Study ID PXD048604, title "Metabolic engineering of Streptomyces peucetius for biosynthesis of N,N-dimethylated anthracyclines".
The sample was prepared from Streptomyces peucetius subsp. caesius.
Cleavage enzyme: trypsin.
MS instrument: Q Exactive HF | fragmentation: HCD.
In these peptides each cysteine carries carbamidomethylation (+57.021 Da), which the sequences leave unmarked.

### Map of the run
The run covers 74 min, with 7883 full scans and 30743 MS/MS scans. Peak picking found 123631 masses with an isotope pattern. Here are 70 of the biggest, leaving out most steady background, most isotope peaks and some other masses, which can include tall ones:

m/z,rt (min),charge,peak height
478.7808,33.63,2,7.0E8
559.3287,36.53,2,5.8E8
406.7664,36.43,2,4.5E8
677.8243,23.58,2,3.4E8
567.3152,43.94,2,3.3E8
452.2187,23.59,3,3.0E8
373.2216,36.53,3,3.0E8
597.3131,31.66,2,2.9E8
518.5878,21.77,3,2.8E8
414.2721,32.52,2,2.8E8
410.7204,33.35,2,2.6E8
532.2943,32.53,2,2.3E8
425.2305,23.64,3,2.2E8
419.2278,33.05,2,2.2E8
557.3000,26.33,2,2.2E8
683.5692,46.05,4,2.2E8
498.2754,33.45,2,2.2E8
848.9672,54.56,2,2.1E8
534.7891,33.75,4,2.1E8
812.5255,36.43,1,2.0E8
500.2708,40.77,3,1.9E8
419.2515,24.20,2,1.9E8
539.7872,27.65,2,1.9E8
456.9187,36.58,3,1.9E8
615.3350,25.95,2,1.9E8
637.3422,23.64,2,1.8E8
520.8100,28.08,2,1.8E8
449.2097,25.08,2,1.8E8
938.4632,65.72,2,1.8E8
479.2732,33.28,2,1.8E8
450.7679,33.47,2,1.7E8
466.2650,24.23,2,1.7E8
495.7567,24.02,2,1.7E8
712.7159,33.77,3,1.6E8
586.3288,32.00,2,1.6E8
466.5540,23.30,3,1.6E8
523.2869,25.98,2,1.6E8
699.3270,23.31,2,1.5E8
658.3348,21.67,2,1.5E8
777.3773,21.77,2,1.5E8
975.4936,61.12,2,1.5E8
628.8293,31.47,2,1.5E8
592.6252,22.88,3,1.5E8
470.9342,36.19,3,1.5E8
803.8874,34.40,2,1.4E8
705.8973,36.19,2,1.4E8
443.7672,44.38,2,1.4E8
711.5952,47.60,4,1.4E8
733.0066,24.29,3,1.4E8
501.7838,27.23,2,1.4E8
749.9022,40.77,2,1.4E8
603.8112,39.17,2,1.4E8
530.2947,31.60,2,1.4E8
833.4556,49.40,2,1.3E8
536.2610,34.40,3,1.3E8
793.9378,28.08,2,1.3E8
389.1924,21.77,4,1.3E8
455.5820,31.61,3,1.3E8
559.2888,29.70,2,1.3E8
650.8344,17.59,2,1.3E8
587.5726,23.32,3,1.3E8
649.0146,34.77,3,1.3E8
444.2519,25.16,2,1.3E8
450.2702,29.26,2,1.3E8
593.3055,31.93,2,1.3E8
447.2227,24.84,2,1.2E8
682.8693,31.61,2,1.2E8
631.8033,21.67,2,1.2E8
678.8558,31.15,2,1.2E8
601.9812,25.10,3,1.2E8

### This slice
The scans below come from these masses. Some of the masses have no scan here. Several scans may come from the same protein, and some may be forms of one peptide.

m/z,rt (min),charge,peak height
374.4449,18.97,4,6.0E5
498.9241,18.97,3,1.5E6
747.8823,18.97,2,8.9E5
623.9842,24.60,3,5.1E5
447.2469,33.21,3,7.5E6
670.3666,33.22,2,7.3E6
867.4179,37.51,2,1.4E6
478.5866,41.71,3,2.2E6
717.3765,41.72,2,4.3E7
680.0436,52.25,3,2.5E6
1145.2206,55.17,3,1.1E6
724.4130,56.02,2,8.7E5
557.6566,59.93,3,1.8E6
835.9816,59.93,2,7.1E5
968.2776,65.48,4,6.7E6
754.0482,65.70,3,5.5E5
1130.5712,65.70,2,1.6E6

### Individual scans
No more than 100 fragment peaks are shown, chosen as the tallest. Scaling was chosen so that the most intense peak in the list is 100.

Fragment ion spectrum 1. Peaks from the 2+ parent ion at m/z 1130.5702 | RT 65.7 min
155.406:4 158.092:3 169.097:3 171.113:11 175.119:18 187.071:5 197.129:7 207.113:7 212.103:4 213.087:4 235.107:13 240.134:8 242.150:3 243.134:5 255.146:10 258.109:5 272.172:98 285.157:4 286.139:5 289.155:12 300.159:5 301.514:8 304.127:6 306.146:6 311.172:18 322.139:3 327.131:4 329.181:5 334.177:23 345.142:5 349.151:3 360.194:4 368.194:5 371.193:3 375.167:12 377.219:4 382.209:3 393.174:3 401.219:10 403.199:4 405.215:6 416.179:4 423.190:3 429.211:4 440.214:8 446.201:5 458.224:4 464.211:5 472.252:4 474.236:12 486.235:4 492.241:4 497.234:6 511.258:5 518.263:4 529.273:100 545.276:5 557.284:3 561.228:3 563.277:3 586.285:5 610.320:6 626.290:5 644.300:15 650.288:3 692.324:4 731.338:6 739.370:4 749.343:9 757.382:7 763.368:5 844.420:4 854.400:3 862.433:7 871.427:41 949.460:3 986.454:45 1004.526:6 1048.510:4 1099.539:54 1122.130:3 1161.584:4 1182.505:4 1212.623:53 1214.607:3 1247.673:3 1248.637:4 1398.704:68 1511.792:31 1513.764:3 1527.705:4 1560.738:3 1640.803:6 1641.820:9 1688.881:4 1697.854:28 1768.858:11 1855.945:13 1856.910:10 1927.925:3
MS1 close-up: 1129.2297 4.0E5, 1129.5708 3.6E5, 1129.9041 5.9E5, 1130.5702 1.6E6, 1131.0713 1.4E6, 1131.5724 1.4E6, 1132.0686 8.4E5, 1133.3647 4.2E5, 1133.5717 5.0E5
Assignment: VAYASAGELWLLDNLDGAEPR - 99%
Assignments: 175.119 (y1+) | 272.172 (y2+) | 401.219 (y3+) | 472.252 (y4+) | 529.273 (y5+) | 644.300 (y6+) | 757.382 (y7+) | 871.427 (y8+) | 986.454 (y9+) | 1099.539 (y10+) | 1212.623 (y11+) | 1398.704 (y12+) | 1511.792 (y13+) | 1697.854 (y15+) | 171.113 (b2+) | 334.177 (b3+) | 405.215 (b4+) | 492.241 (b5+) | 563.277 (b6+) | 749.343 (b8+) | 862.433 (b9+) | 1048.510 (b10+) | 1161.584 (b11+) | 158.092 (y1-NH3+) | 255.146 (y2-NH3+) | 511.258 (y5-H2O+) | 626.290 (y6-H2O+) | 739.370 (y7-H2O+) | 854.400 (y8-NH3+) | 474.236 (b5-H2O+) | 545.276 (b6-H2O+) | 731.338 (b8-H2O+) | 844.420 (b9-H2O+) | 377.219 (a4+) | 187.071 (internal GE) | 207.113 (internal AY-CO) | 235.107 (internal AY) | 243.134 (internal EL) | 258.109 (internal AGE) | 286.139 (internal LDG) | 304.127 (internal YAS-H2O) | 306.146 (internal AYA) | 322.139 (internal YAS) | 345.142 (internal SAGE) | 371.193 (internal AGEL) | 429.211 (internal ELW) | 486.235 (internal GELW)

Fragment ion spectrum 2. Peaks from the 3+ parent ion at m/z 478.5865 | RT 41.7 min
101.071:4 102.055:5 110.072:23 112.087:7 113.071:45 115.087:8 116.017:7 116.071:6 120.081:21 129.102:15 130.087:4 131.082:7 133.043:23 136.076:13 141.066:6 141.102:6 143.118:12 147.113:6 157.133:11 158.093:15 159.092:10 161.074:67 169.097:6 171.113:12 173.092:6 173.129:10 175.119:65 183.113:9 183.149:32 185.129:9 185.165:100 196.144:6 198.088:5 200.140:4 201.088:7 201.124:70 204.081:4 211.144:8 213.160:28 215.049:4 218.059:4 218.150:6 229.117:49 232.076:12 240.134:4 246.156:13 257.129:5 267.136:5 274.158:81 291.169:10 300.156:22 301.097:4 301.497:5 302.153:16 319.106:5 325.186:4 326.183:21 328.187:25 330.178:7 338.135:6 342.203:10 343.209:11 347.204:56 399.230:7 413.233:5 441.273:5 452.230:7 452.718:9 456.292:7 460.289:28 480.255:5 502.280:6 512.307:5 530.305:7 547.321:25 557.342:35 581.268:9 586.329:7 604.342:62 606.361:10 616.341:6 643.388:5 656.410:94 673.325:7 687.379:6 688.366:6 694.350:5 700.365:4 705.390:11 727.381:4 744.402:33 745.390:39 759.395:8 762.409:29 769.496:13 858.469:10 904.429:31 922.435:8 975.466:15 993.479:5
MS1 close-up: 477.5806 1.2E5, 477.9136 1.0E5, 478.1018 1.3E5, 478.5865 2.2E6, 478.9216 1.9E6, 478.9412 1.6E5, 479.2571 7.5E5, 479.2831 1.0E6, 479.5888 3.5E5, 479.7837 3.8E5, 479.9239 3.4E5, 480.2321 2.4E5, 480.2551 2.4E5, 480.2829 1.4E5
Assignment: VLDLACGTGSITAR - 99%
Assignments: 175.119 (y1+) | 246.156 (y2+) | 347.204 (y3+) | 460.289 (y4+) | 547.321 (y5+) | 604.342 (y6+) | 705.390 (y7+) | 762.409 (y8+) | 922.435 (y9+) | 993.479 (y10+) | 213.160 (b2+) | 328.187 (b3+) | 441.273 (b4+) | 512.307 (b5+) | 158.093 (y1-NH3+) | 330.178 (y3-NH3+) | 586.329 (y6-H2O+) | 687.379 (y7-H2O+) | 688.366 (y7-NH3+) | 744.402 (y8-H2O+) | 745.390 (y8-NH3+) | 904.429 (y9-H2O+) | 452.718 (y9-H2O++) | 975.466 (y10-H2O+) | 185.165 (a2+) | 157.133 (internal LA-CO) | 173.092 (internal TA) | 173.129 (internal SI-CO) | 183.113 (internal SI-H2O) | 185.129 (internal LA) | 201.124 (internal SI) | 204.081 (internal AC-CO) | 218.059 (internal CG) | 229.117 (internal LD) | 232.076 (internal AC) | 300.156 (internal DLA) | 301.097 (internal CGT-H2O) | 319.106 (internal CGT) | 342.203 (internal LDL) | 112.087 (imm R-NH3) | 133.043 (imm C(cam))

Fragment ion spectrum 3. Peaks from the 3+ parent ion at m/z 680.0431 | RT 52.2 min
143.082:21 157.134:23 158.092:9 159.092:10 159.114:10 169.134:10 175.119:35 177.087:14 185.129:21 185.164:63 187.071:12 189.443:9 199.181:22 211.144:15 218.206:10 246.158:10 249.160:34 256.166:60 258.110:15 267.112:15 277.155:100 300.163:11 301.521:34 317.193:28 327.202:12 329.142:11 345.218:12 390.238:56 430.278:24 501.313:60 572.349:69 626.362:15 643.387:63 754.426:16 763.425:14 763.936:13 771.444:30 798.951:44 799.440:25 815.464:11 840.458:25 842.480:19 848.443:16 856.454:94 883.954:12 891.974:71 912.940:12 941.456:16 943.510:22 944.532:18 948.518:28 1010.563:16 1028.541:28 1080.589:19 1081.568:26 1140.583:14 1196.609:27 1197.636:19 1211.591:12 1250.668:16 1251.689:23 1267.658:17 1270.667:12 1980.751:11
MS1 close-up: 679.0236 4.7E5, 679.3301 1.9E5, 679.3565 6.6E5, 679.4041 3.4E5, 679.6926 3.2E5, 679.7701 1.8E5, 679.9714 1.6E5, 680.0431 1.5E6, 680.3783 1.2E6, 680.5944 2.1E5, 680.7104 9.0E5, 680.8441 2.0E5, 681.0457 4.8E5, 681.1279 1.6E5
Assignment: AALADAVRIEGEAQAAAIAAR - 99%
Assignments: 175.119 (y1+) | 246.158 (y2+) | 317.193 (y3+) | 430.278 (y4+) | 501.313 (y5+) | 572.349 (y6+) | 643.387 (y7+) | 771.444 (y8+) | 842.480 (y9+) | 1028.541 (y11+) | 1270.667 (y13+) | 763.425 (y15++) | 798.951 (y16++) | 856.454 (y17++) | 891.974 (y18++) | 948.518 (y19++) | 143.082 (b2+) | 256.166 (b3+) | 327.202 (b4+) | 1010.563 (b10+) | 1196.609 (b12+) | 1267.658 (b13+) | 158.092 (y1-NH3+) | 300.163 (y3-NH3+) | 626.362 (y7-NH3+) | 754.426 (y8-NH3+) | 157.134 (internal AL-CO) | 185.129 (internal AL) | 187.071 (internal AD) | 258.110 (internal ADA)

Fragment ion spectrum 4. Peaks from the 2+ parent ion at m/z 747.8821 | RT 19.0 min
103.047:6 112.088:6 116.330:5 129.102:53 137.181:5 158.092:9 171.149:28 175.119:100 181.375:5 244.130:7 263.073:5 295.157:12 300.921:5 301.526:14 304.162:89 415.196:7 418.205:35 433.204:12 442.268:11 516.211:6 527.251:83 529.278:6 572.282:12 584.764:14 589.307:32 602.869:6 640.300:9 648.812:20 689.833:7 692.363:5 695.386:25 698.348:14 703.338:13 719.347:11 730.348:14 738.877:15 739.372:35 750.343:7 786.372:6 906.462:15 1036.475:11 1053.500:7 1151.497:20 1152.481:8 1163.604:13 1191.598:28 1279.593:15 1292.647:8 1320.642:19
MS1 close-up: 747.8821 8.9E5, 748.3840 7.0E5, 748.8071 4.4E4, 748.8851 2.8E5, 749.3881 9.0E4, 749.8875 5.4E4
Assignment: VVKDSYVDREER - 99%
Assignments: 175.119 (y1+) | 304.162 (y2+) | 433.204 (y3+) | 589.307 (y4+) | 1053.500 (y8+) | 527.251 (y8++) | 584.764 (y9++) | 648.812 (y10++) | 698.348 (y11++) | 442.268 (b4+) | 692.363 (b6+) | 906.462 (b8+) | 1191.598 (b10+) | 1320.642 (b11+) | 158.092 (y1-NH3+) | 415.196 (y3-H2O+) | 572.282 (y4-NH3+) | 786.372 (y6-NH3+) | 1036.475 (y8-NH3+) | 1151.497 (y9-NH3+) | 1279.593 (y10-NH3+) | 640.300 (y10-NH3++) | 689.833 (y11-NH3++) | 171.149 (a2+) | 1163.604 (a10+) | 1292.647 (a11+) | 738.877 (precursor-H2O++) | 739.372 (precursor-NH3++) | 244.130 (internal KD) | 112.088 (imm R-NH3)

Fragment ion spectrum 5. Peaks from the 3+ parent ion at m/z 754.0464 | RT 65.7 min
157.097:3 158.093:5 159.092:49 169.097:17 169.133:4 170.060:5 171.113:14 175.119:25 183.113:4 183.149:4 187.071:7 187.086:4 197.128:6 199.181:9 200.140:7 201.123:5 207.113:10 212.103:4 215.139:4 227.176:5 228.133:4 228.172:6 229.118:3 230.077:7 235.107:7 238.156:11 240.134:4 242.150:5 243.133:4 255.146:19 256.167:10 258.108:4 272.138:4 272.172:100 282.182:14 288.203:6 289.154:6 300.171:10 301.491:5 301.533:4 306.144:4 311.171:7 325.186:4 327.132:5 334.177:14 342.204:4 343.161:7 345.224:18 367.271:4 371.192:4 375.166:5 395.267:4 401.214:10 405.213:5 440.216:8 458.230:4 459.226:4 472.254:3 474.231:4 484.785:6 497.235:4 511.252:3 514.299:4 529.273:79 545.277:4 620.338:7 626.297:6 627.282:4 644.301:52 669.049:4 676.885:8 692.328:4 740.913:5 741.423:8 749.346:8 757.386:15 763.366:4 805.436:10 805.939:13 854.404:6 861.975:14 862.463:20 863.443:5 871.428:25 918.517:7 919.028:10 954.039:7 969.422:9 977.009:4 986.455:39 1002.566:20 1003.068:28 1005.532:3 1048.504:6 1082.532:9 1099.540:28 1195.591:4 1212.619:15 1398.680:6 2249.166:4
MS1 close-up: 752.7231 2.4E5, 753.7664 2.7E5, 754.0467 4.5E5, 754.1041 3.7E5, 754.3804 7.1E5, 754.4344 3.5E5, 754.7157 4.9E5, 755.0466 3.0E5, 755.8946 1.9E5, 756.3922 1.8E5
The same neutral mass as scan 1, at another charge and at about the same time. The peaks in common include that scan's y4+, y5+, y6+, y7+, y8+, y9+, y10+ and y11+.
Assignment: VAYASAGELWLLDNLDGAEPR - 99%
Assignments: 175.119 (y1+) | 272.172 (y2+) | 401.214 (y3+) | 472.254 (y4+) | 529.273 (y5+) | 644.301 (y6+) | 757.386 (y7+) | 871.428 (y8+) | 986.455 (y9+) | 1099.540 (y10+) | 1212.619 (y11+) | 171.113 (b2+) | 334.177 (b3+) | 405.213 (b4+) | 749.346 (b8+) | 1048.504 (b10+) | 158.093 (y1-NH3+) | 255.146 (y2-NH3+) | 854.404 (y8-NH3+) | 969.422 (y9-NH3+) | 1195.591 (y11-NH3+) | 474.231 (b5-H2O+) | 545.277 (b6-H2O+) | 187.071 (internal GE) | 199.181 (internal LL-CO) | 200.140 (internal NL-CO) | 201.123 (internal LD-CO) | 207.113 (internal AY-CO) | 215.139 (internal EL-CO) | 227.176 (internal LL) | 228.133 (internal NL) | 229.118 (internal LD) | 230.077 (internal DN) | 235.107 (internal AY) | 243.133 (internal EL) | 258.108 (internal AGE) | 300.171 (internal LW) | 306.144 (internal AYA) | 342.204 (internal LLD) | 343.161 (internal LDN) | 371.192 (internal AGEL) | 159.092 (imm W)

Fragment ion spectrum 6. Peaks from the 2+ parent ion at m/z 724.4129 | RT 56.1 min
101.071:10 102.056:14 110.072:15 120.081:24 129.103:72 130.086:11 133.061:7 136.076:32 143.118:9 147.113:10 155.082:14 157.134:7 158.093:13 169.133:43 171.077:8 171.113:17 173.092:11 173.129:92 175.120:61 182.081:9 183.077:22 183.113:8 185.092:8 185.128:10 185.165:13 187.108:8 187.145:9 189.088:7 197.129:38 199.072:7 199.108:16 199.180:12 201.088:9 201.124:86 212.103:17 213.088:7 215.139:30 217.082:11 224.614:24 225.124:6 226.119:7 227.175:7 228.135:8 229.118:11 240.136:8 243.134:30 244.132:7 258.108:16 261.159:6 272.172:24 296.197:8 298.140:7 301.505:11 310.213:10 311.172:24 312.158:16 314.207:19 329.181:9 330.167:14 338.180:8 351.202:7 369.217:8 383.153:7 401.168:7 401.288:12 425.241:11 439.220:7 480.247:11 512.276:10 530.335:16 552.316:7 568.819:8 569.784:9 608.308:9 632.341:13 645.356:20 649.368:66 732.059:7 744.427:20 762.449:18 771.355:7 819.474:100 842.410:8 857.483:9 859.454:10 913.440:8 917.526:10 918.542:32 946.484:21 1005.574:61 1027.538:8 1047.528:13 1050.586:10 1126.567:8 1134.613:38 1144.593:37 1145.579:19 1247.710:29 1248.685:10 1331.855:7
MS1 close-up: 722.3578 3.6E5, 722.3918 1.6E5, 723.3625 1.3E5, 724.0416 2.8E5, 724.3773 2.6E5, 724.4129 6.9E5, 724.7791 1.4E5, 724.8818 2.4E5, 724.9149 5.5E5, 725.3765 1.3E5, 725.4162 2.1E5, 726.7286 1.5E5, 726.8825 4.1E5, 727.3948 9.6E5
Assignment: TVLESVGLPLTYR - 99%
Assignments: 175.120 (y1+) | 338.180 (y2+) | 552.316 (y4+) | 649.368 (y5+) | 762.449 (y6+) | 819.474 (y7+) | 918.542 (y8+) | 1005.574 (y9+) | 1134.613 (y10+) | 1247.710 (y11+) | 201.124 (b2+) | 314.207 (b3+) | 158.093 (y1-NH3+) | 632.341 (y5-NH3+) | 183.113 (b2-H2O+) | 296.197 (b3-H2O+) | 425.241 (b4-H2O+) | 512.276 (b5-H2O+) | 173.129 (a2+) | 143.118 (internal GL-CO) | 171.113 (internal GL) | 187.108 (internal SV) | 187.145 (internal LT-CO) | 189.088 (internal ES-CO) | 197.129 (internal LT-H2O) | 199.072 (internal ES-H2O) | 215.139 (internal LT) | 217.082 (internal ES) | 225.124 (internal LE-H2O) | 243.134 (internal LE) | 312.158 (internal LES-H2O) | 330.167 (internal LES) | 102.056 (imm E) | 136.076 (imm Y)

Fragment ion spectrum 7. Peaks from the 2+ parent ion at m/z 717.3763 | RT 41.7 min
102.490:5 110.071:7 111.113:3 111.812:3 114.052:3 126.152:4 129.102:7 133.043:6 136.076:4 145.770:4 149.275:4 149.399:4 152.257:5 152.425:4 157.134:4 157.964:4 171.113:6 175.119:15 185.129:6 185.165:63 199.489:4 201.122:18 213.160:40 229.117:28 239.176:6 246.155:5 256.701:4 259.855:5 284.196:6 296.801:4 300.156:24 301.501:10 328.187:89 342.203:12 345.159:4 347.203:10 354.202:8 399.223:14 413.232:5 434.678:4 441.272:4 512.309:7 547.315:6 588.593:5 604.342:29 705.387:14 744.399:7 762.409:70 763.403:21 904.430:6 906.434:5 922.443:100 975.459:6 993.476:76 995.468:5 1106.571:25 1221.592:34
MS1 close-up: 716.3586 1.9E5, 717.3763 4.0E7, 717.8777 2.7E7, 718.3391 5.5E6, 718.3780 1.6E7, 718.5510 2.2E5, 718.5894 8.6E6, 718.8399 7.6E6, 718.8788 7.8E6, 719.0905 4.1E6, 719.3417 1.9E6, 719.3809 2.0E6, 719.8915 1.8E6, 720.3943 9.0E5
Same neutral mass as scan 2, in a different charge state and at about the same time. Recurring here: scan 2's y2+, y3+, y5+, y6+, y7+, y8+, y9+ and y10+.
Assignment: VLDLACGTGSITAR - 99%
Assignments: 175.119 (y1+) | 246.155 (y2+) | 347.203 (y3+) | 547.315 (y5+) | 604.342 (y6+) | 705.387 (y7+) | 762.409 (y8+) | 922.443 (y9+) | 993.476 (y10+) | 1106.571 (y11+) | 1221.592 (y12+) | 213.160 (b2+) | 328.187 (b3+) | 441.272 (b4+) | 512.309 (b5+) | 744.399 (y8-H2O+) | 904.430 (y9-H2O+) | 975.459 (y10-H2O+) | 185.165 (a2+) | 157.134 (internal LA-CO) | 185.129 (internal LA) | 201.122 (internal SI) | 229.117 (internal LD) | 300.156 (internal DLA) | 342.203 (internal LDL) | 345.159 (internal LAC) | 133.043 (imm C(cam))

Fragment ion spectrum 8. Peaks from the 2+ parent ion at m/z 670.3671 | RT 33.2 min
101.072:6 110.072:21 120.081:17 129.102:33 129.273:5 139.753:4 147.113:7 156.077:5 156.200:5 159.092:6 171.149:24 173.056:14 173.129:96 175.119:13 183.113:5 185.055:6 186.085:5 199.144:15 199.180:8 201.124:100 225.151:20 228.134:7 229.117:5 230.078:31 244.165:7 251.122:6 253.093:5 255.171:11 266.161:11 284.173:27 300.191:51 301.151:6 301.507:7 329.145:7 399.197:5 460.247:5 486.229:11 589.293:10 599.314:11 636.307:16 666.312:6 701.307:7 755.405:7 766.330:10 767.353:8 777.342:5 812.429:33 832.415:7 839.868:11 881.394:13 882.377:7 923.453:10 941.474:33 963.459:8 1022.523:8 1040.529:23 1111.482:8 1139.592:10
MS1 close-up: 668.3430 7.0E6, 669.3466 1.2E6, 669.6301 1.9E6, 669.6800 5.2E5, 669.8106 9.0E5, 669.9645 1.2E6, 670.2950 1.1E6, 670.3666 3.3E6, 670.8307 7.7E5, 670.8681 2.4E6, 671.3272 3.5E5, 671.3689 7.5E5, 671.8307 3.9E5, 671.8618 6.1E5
Assignment: SIVVEGGVISDHK - 99%
Assignments: 147.113 (y1+) | 284.173 (y2+) | 399.197 (y3+) | 486.229 (y4+) | 599.314 (y5+) | 755.405 (y7+) | 812.429 (y8+) | 941.474 (y9+) | 1040.529 (y10+) | 1139.592 (y11+) | 201.124 (b2+) | 300.191 (b3+) | 129.102 (y1-H2O+) | 266.161 (y2-H2O+) | 923.453 (y9-H2O+) | 1022.523 (y10-H2O+) | 183.113 (b2-H2O+) | 173.129 (a2+) | 171.149 (internal VV-CO) | 199.144 (internal VV) | 229.117 (internal VE) | 253.093 (internal DH) | 110.072 (imm H)
Looks chimeric with: INTENMGQFER (2+), giving 175.119 (y1+) | 228.134 (b2+) | 636.307 (y5+) | 767.353 (y6+) | 881.394 (y7+) | 1111.482 (y9+)

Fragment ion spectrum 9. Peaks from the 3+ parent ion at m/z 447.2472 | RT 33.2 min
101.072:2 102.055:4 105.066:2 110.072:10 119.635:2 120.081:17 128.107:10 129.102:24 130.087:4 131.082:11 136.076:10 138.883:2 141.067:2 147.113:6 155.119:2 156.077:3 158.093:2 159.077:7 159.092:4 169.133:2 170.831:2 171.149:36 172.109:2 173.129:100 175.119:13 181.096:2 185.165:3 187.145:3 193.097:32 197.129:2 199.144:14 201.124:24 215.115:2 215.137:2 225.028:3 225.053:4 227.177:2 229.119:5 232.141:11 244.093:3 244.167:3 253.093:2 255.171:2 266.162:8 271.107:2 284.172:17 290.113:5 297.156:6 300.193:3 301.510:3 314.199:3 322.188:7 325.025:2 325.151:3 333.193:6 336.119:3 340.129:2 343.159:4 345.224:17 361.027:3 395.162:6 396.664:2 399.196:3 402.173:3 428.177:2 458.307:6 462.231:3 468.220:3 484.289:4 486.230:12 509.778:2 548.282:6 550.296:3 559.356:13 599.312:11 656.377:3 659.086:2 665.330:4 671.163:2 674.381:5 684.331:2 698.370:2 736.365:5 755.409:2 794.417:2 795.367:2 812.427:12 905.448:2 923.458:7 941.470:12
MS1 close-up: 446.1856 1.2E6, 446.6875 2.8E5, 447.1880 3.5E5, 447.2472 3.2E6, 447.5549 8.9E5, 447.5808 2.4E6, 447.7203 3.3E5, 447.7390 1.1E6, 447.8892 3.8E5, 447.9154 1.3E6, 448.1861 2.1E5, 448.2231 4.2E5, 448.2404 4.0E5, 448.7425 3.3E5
Same neutral mass as scan 8, at another charge and at about the same time. Recurring here: scan 8's y1+, y2+, y3+, y4+, y5+, y7+, y8+ and y9+.
Assignment: SIVVEGGVISDHK - 99%
Assignments: 147.113 (y1+) | 284.172 (y2+) | 399.196 (y3+) | 486.230 (y4+) | 599.312 (y5+) | 755.409 (y7+) | 812.427 (y8+) | 941.470 (y9+) | 201.124 (b2+) | 300.193 (b3+) | 129.102 (y1-H2O+) | 130.087 (y1-NH3+) | 266.162 (y2-H2O+) | 468.220 (y4-H2O+) | 794.417 (y8-H2O+) | 923.458 (y9-H2O+) | 462.231 (y9-H2O++) | 173.129 (a2+) | 244.093 (internal EGG) | 343.159 (internal VEGG) | 102.055 (imm E) | 110.072 (imm H)

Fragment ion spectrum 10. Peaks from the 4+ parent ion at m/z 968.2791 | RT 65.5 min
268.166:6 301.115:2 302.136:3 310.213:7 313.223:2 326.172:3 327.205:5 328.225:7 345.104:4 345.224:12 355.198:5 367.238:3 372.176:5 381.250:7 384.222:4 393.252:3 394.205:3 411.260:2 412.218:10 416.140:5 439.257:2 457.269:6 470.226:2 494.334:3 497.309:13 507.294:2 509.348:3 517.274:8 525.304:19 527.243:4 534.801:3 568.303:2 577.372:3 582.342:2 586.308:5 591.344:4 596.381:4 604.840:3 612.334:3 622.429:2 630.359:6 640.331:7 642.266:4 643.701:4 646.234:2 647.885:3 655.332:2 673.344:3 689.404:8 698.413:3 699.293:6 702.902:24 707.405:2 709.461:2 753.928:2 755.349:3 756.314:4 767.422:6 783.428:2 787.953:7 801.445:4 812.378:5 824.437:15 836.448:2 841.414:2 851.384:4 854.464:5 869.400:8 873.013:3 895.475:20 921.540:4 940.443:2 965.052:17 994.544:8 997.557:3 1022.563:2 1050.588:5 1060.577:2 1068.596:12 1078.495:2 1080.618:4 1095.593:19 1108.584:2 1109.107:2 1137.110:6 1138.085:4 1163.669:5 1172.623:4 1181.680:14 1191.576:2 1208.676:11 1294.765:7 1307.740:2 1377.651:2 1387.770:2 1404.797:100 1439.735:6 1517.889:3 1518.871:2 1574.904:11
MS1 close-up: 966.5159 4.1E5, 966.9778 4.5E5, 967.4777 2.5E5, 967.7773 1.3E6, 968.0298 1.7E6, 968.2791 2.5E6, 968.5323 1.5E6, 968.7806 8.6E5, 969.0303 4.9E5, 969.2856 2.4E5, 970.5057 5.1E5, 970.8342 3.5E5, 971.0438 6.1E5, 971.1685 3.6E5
Assignment: TILEESKPVALLTEAGGDDPSGLGIPVITVAGHLGDAVR via the M+2 peak - 99%
Assignments: 345.224 (y3+) | 517.274 (y5+) | 630.359 (y6+) | 767.422 (y7+) | 824.437 (y8+) | 895.475 (y9+) | 994.544 (y10+) | 1095.593 (y11+) | 1208.676 (y12+) | 604.840 (y12++) | 1307.740 (y13+) | 1404.797 (y14+) | 702.902 (y14++) | 1517.889 (y15+) | 1574.904 (y16+) | 787.953 (y16++) | 873.013 (y18++) | 582.342 (y18+++) | 965.052 (y20++) | 643.701 (y20+++) | 1022.563 (y21++) | 1108.584 (y23++) | 1137.110 (y24++) | 1172.623 (y25++) | 328.225 (b3+) | 457.269 (b4+) | 586.308 (b5+) | 673.344 (b6+) | 801.445 (b7+) | 997.557 (b9+) | 1068.596 (b10+) | 534.801 (b10++) | 1181.680 (b11+) | 591.344 (b11++) | 1294.765 (b12+) | 647.885 (b12++) | 698.413 (b13++) | 1387.770 (y14-NH3+) | 310.213 (b3-H2O+) | 439.257 (b4-H2O+) | 568.303 (b5-H2O+) | 655.332 (b6-H2O+) | 783.428 (b7-H2O+) | 1050.588 (b10-H2O+) | 1163.669 (b11-H2O+) | 689.404 (b13-H2O++) | 753.928 (b14-H2O++) | 268.166 (internal PVA) | 301.115 (internal AGGD) | 302.136 (internal TEA) | 345.104 (internal GGDD) | 355.198 (internal PSGL) | 372.176 (internal LEE) | 381.250 (internal PVAL) | 411.260 (internal PVIT) | 412.218 (internal PSGLG) | 494.334 (internal PVALL) | 525.304 (internal PSGLGI)

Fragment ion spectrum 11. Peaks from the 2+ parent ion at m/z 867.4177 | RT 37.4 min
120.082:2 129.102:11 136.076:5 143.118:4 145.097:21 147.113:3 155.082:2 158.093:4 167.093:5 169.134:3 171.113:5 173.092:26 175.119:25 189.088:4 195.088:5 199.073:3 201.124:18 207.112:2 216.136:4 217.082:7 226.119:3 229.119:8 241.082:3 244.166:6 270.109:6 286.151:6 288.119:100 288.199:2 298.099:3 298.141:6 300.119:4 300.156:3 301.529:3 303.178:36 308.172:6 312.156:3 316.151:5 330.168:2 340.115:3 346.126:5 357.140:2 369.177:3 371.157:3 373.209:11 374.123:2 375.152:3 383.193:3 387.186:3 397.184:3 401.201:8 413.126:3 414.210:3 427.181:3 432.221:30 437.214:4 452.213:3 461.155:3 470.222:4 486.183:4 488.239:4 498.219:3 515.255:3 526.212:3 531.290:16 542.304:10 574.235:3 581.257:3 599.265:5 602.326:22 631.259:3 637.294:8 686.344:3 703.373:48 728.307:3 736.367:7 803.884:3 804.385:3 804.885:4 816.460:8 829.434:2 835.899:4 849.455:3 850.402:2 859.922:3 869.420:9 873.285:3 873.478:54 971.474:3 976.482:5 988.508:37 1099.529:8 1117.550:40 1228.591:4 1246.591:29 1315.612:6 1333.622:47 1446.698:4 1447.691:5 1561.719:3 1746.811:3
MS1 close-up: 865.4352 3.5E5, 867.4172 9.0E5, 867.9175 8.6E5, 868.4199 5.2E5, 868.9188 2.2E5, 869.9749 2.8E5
Assignment: unknown

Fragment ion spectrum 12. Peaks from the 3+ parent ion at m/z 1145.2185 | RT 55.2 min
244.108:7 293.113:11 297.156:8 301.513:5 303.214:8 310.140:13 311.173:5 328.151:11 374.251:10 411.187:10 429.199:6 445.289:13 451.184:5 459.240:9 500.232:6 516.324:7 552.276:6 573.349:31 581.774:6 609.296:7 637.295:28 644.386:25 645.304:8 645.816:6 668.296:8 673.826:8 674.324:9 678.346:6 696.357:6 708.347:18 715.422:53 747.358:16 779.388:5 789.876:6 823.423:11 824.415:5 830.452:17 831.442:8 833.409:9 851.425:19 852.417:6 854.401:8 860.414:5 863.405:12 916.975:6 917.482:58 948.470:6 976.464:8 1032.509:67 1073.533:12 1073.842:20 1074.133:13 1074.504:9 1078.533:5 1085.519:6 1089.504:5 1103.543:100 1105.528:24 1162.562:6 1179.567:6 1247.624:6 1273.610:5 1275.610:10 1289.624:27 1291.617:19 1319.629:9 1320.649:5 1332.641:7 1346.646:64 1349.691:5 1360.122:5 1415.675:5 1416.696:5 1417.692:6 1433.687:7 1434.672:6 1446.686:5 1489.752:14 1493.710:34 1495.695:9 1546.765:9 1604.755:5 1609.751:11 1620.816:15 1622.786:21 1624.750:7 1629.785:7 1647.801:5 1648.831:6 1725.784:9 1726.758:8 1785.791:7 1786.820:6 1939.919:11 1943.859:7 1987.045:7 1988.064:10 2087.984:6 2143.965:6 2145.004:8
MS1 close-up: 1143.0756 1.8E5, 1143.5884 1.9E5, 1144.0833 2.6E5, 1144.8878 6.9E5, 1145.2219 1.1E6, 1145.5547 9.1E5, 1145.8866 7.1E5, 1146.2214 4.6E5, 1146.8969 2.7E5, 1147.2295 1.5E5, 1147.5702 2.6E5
Assignment: TLPTETAHPELEGLGTYEFGWADSDAAGAAAKR via the M+1 peak - 99%
Assignments: 303.214 (y2+) | 374.251 (y3+) | 445.289 (y4+) | 516.324 (y5+) | 573.349 (y6+) | 644.386 (y7+) | 715.422 (y8+) | 830.452 (y9+) | 917.482 (y10+) | 459.240 (y10++) | 1032.509 (y11+) | 1103.543 (y12+) | 552.276 (y12++) | 1289.624 (y13+) | 645.304 (y13++) | 1346.646 (y14+) | 673.826 (y14++) | 1493.710 (y15+) | 747.358 (y15++) | 1785.791 (y17+) | 1943.859 (y19+) | 1291.617 (y25++) | 1360.122 (y26++) | 1609.751 (y31++) | 851.425 (b8+) | 948.470 (b9+) | 1319.629 (b12+) | 1489.752 (b14+) | 1546.765 (b15+) | 1647.801 (b16+) | 824.415 (b16++) | 1939.919 (b18+) | 1629.785 (b32++) | 1085.519 (y12-H2O+) | 1604.755 (y16-H2O+) | 696.357 (b7-H2O+) | 833.409 (b8-H2O+) | 244.108 (internal GW) | 293.113 (internal YE) | 310.140 (internal PTE-H2O) | 328.151 (internal PTE) | 429.199 (internal PTET) | 451.184 (internal GTYE) | 500.232 (internal PTETA) | 637.295 (internal PTETAH) | 674.324 (y14++ isotope)

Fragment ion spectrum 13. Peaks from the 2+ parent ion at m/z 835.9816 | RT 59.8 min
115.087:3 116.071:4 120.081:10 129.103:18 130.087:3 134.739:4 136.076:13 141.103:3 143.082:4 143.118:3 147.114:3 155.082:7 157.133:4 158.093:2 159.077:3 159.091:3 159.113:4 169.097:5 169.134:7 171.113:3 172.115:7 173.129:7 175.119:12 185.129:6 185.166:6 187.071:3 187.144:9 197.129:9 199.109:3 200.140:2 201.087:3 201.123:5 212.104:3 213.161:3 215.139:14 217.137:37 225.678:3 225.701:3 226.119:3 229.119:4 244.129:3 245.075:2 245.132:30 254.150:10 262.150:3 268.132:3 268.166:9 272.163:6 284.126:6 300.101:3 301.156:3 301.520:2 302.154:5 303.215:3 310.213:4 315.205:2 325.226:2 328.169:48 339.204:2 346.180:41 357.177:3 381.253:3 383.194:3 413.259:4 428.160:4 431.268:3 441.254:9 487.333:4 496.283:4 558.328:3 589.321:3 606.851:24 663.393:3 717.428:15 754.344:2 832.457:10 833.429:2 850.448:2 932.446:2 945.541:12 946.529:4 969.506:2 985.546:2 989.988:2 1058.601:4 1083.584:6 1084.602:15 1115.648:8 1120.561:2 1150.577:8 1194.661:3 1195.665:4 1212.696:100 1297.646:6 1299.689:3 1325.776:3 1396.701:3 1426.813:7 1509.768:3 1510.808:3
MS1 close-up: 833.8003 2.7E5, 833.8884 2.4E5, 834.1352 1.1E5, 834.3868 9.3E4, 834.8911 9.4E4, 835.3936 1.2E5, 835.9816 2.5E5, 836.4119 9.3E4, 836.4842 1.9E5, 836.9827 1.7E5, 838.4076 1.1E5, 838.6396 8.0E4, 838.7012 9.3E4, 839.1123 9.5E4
Assignment: MITLPGLLDTEAIRK - 99%
Assignments: 147.114 (y1+) | 303.215 (y2+) | 487.333 (y4+) | 717.428 (y6+) | 832.457 (y7+) | 945.541 (y8+) | 1058.601 (y9+) | 1115.648 (y10+) | 558.328 (y10++) | 1212.696 (y11+) | 606.851 (y11++) | 1325.776 (y12+) | 663.393 (y12++) | 1426.813 (y13+) | 245.132 (b2+) | 346.180 (b3+) | 129.103 (y1-H2O+) | 130.087 (y1-NH3+) | 1194.661 (y11-H2O+) | 1195.665 (y11-NH3+) | 328.169 (b3-H2O+) | 441.254 (b4-H2O+) | 217.137 (a2+) | 143.118 (internal GL-CO) | 155.082 (internal PG) | 157.133 (internal AI-CO) | 171.113 (internal GL) | 185.129 (internal AI) | 187.144 (internal IT-CO) | 197.129 (internal IT-H2O) | 201.087 (internal EA) | 201.123 (internal LD-CO) | 215.139 (internal IT) | 229.119 (internal LD) | 268.166 (internal LPG)

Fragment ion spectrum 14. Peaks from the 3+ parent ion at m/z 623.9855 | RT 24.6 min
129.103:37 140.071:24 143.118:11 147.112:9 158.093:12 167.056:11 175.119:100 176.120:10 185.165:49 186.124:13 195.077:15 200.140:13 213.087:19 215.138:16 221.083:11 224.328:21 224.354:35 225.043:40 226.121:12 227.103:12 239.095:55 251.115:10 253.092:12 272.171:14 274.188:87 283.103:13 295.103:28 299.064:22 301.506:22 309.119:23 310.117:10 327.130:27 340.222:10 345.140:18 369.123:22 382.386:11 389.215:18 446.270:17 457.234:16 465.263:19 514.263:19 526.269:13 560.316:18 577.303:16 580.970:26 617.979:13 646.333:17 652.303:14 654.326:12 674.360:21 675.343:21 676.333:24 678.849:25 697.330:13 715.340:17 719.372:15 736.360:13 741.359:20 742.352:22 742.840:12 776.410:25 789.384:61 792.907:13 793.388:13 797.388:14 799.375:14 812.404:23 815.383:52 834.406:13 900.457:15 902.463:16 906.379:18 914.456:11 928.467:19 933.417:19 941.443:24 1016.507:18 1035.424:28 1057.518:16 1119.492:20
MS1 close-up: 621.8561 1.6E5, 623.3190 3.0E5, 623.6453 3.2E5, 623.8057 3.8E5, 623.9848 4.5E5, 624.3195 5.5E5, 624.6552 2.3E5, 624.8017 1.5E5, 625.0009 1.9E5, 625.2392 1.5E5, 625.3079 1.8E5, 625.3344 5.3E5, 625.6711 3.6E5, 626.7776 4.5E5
Assignment: ERIDNSPEQEREIVR - 99%
Assignments: 175.119 (y1+) | 274.188 (y2+) | 465.263 (y7++) | 678.849 (y11++) | 736.360 (y12++) | 792.907 (y13++) | 580.970 (y14+++) | 514.263 (b4+) | 715.340 (b6+) | 941.443 (b8+) | 742.352 (b12++) | 158.093 (y1-NH3+) | 697.330 (b6-H2O+) | 617.979 (precursor-H2O+++) | 176.120 (y1+ isotope)

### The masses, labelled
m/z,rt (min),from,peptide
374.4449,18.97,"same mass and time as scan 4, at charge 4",VVKDSYVDREER
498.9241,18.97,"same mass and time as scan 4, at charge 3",VVKDSYVDREER
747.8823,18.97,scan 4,VVKDSYVDREER
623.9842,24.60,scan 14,ERIDNSPEQEREIVR
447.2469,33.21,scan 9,SIVVEGGVISDHK
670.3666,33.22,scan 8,SIVVEGGVISDHK
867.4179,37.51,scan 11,not assigned
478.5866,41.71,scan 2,VLDLACGTGSITAR
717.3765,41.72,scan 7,VLDLACGTGSITAR
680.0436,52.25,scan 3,AALADAVRIEGEAQAAAIAAR
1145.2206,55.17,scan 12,TLPTETAHPELEGLGTYEFGWADSDAAGAAAKR via the M+1 peak
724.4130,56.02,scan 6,TVLESVGLPLTYR
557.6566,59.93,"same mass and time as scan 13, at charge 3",MITLPGLLDTEAIRK
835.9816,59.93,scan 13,MITLPGLLDTEAIRK
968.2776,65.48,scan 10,TILEESKPVALLTEAGGDDPSGLGIPVITVAGHLGDAVR via the M+2 peak
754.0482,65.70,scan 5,VAYASAGELWLLDNLDGAEPR
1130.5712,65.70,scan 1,VAYASAGELWLLDNLDGAEPR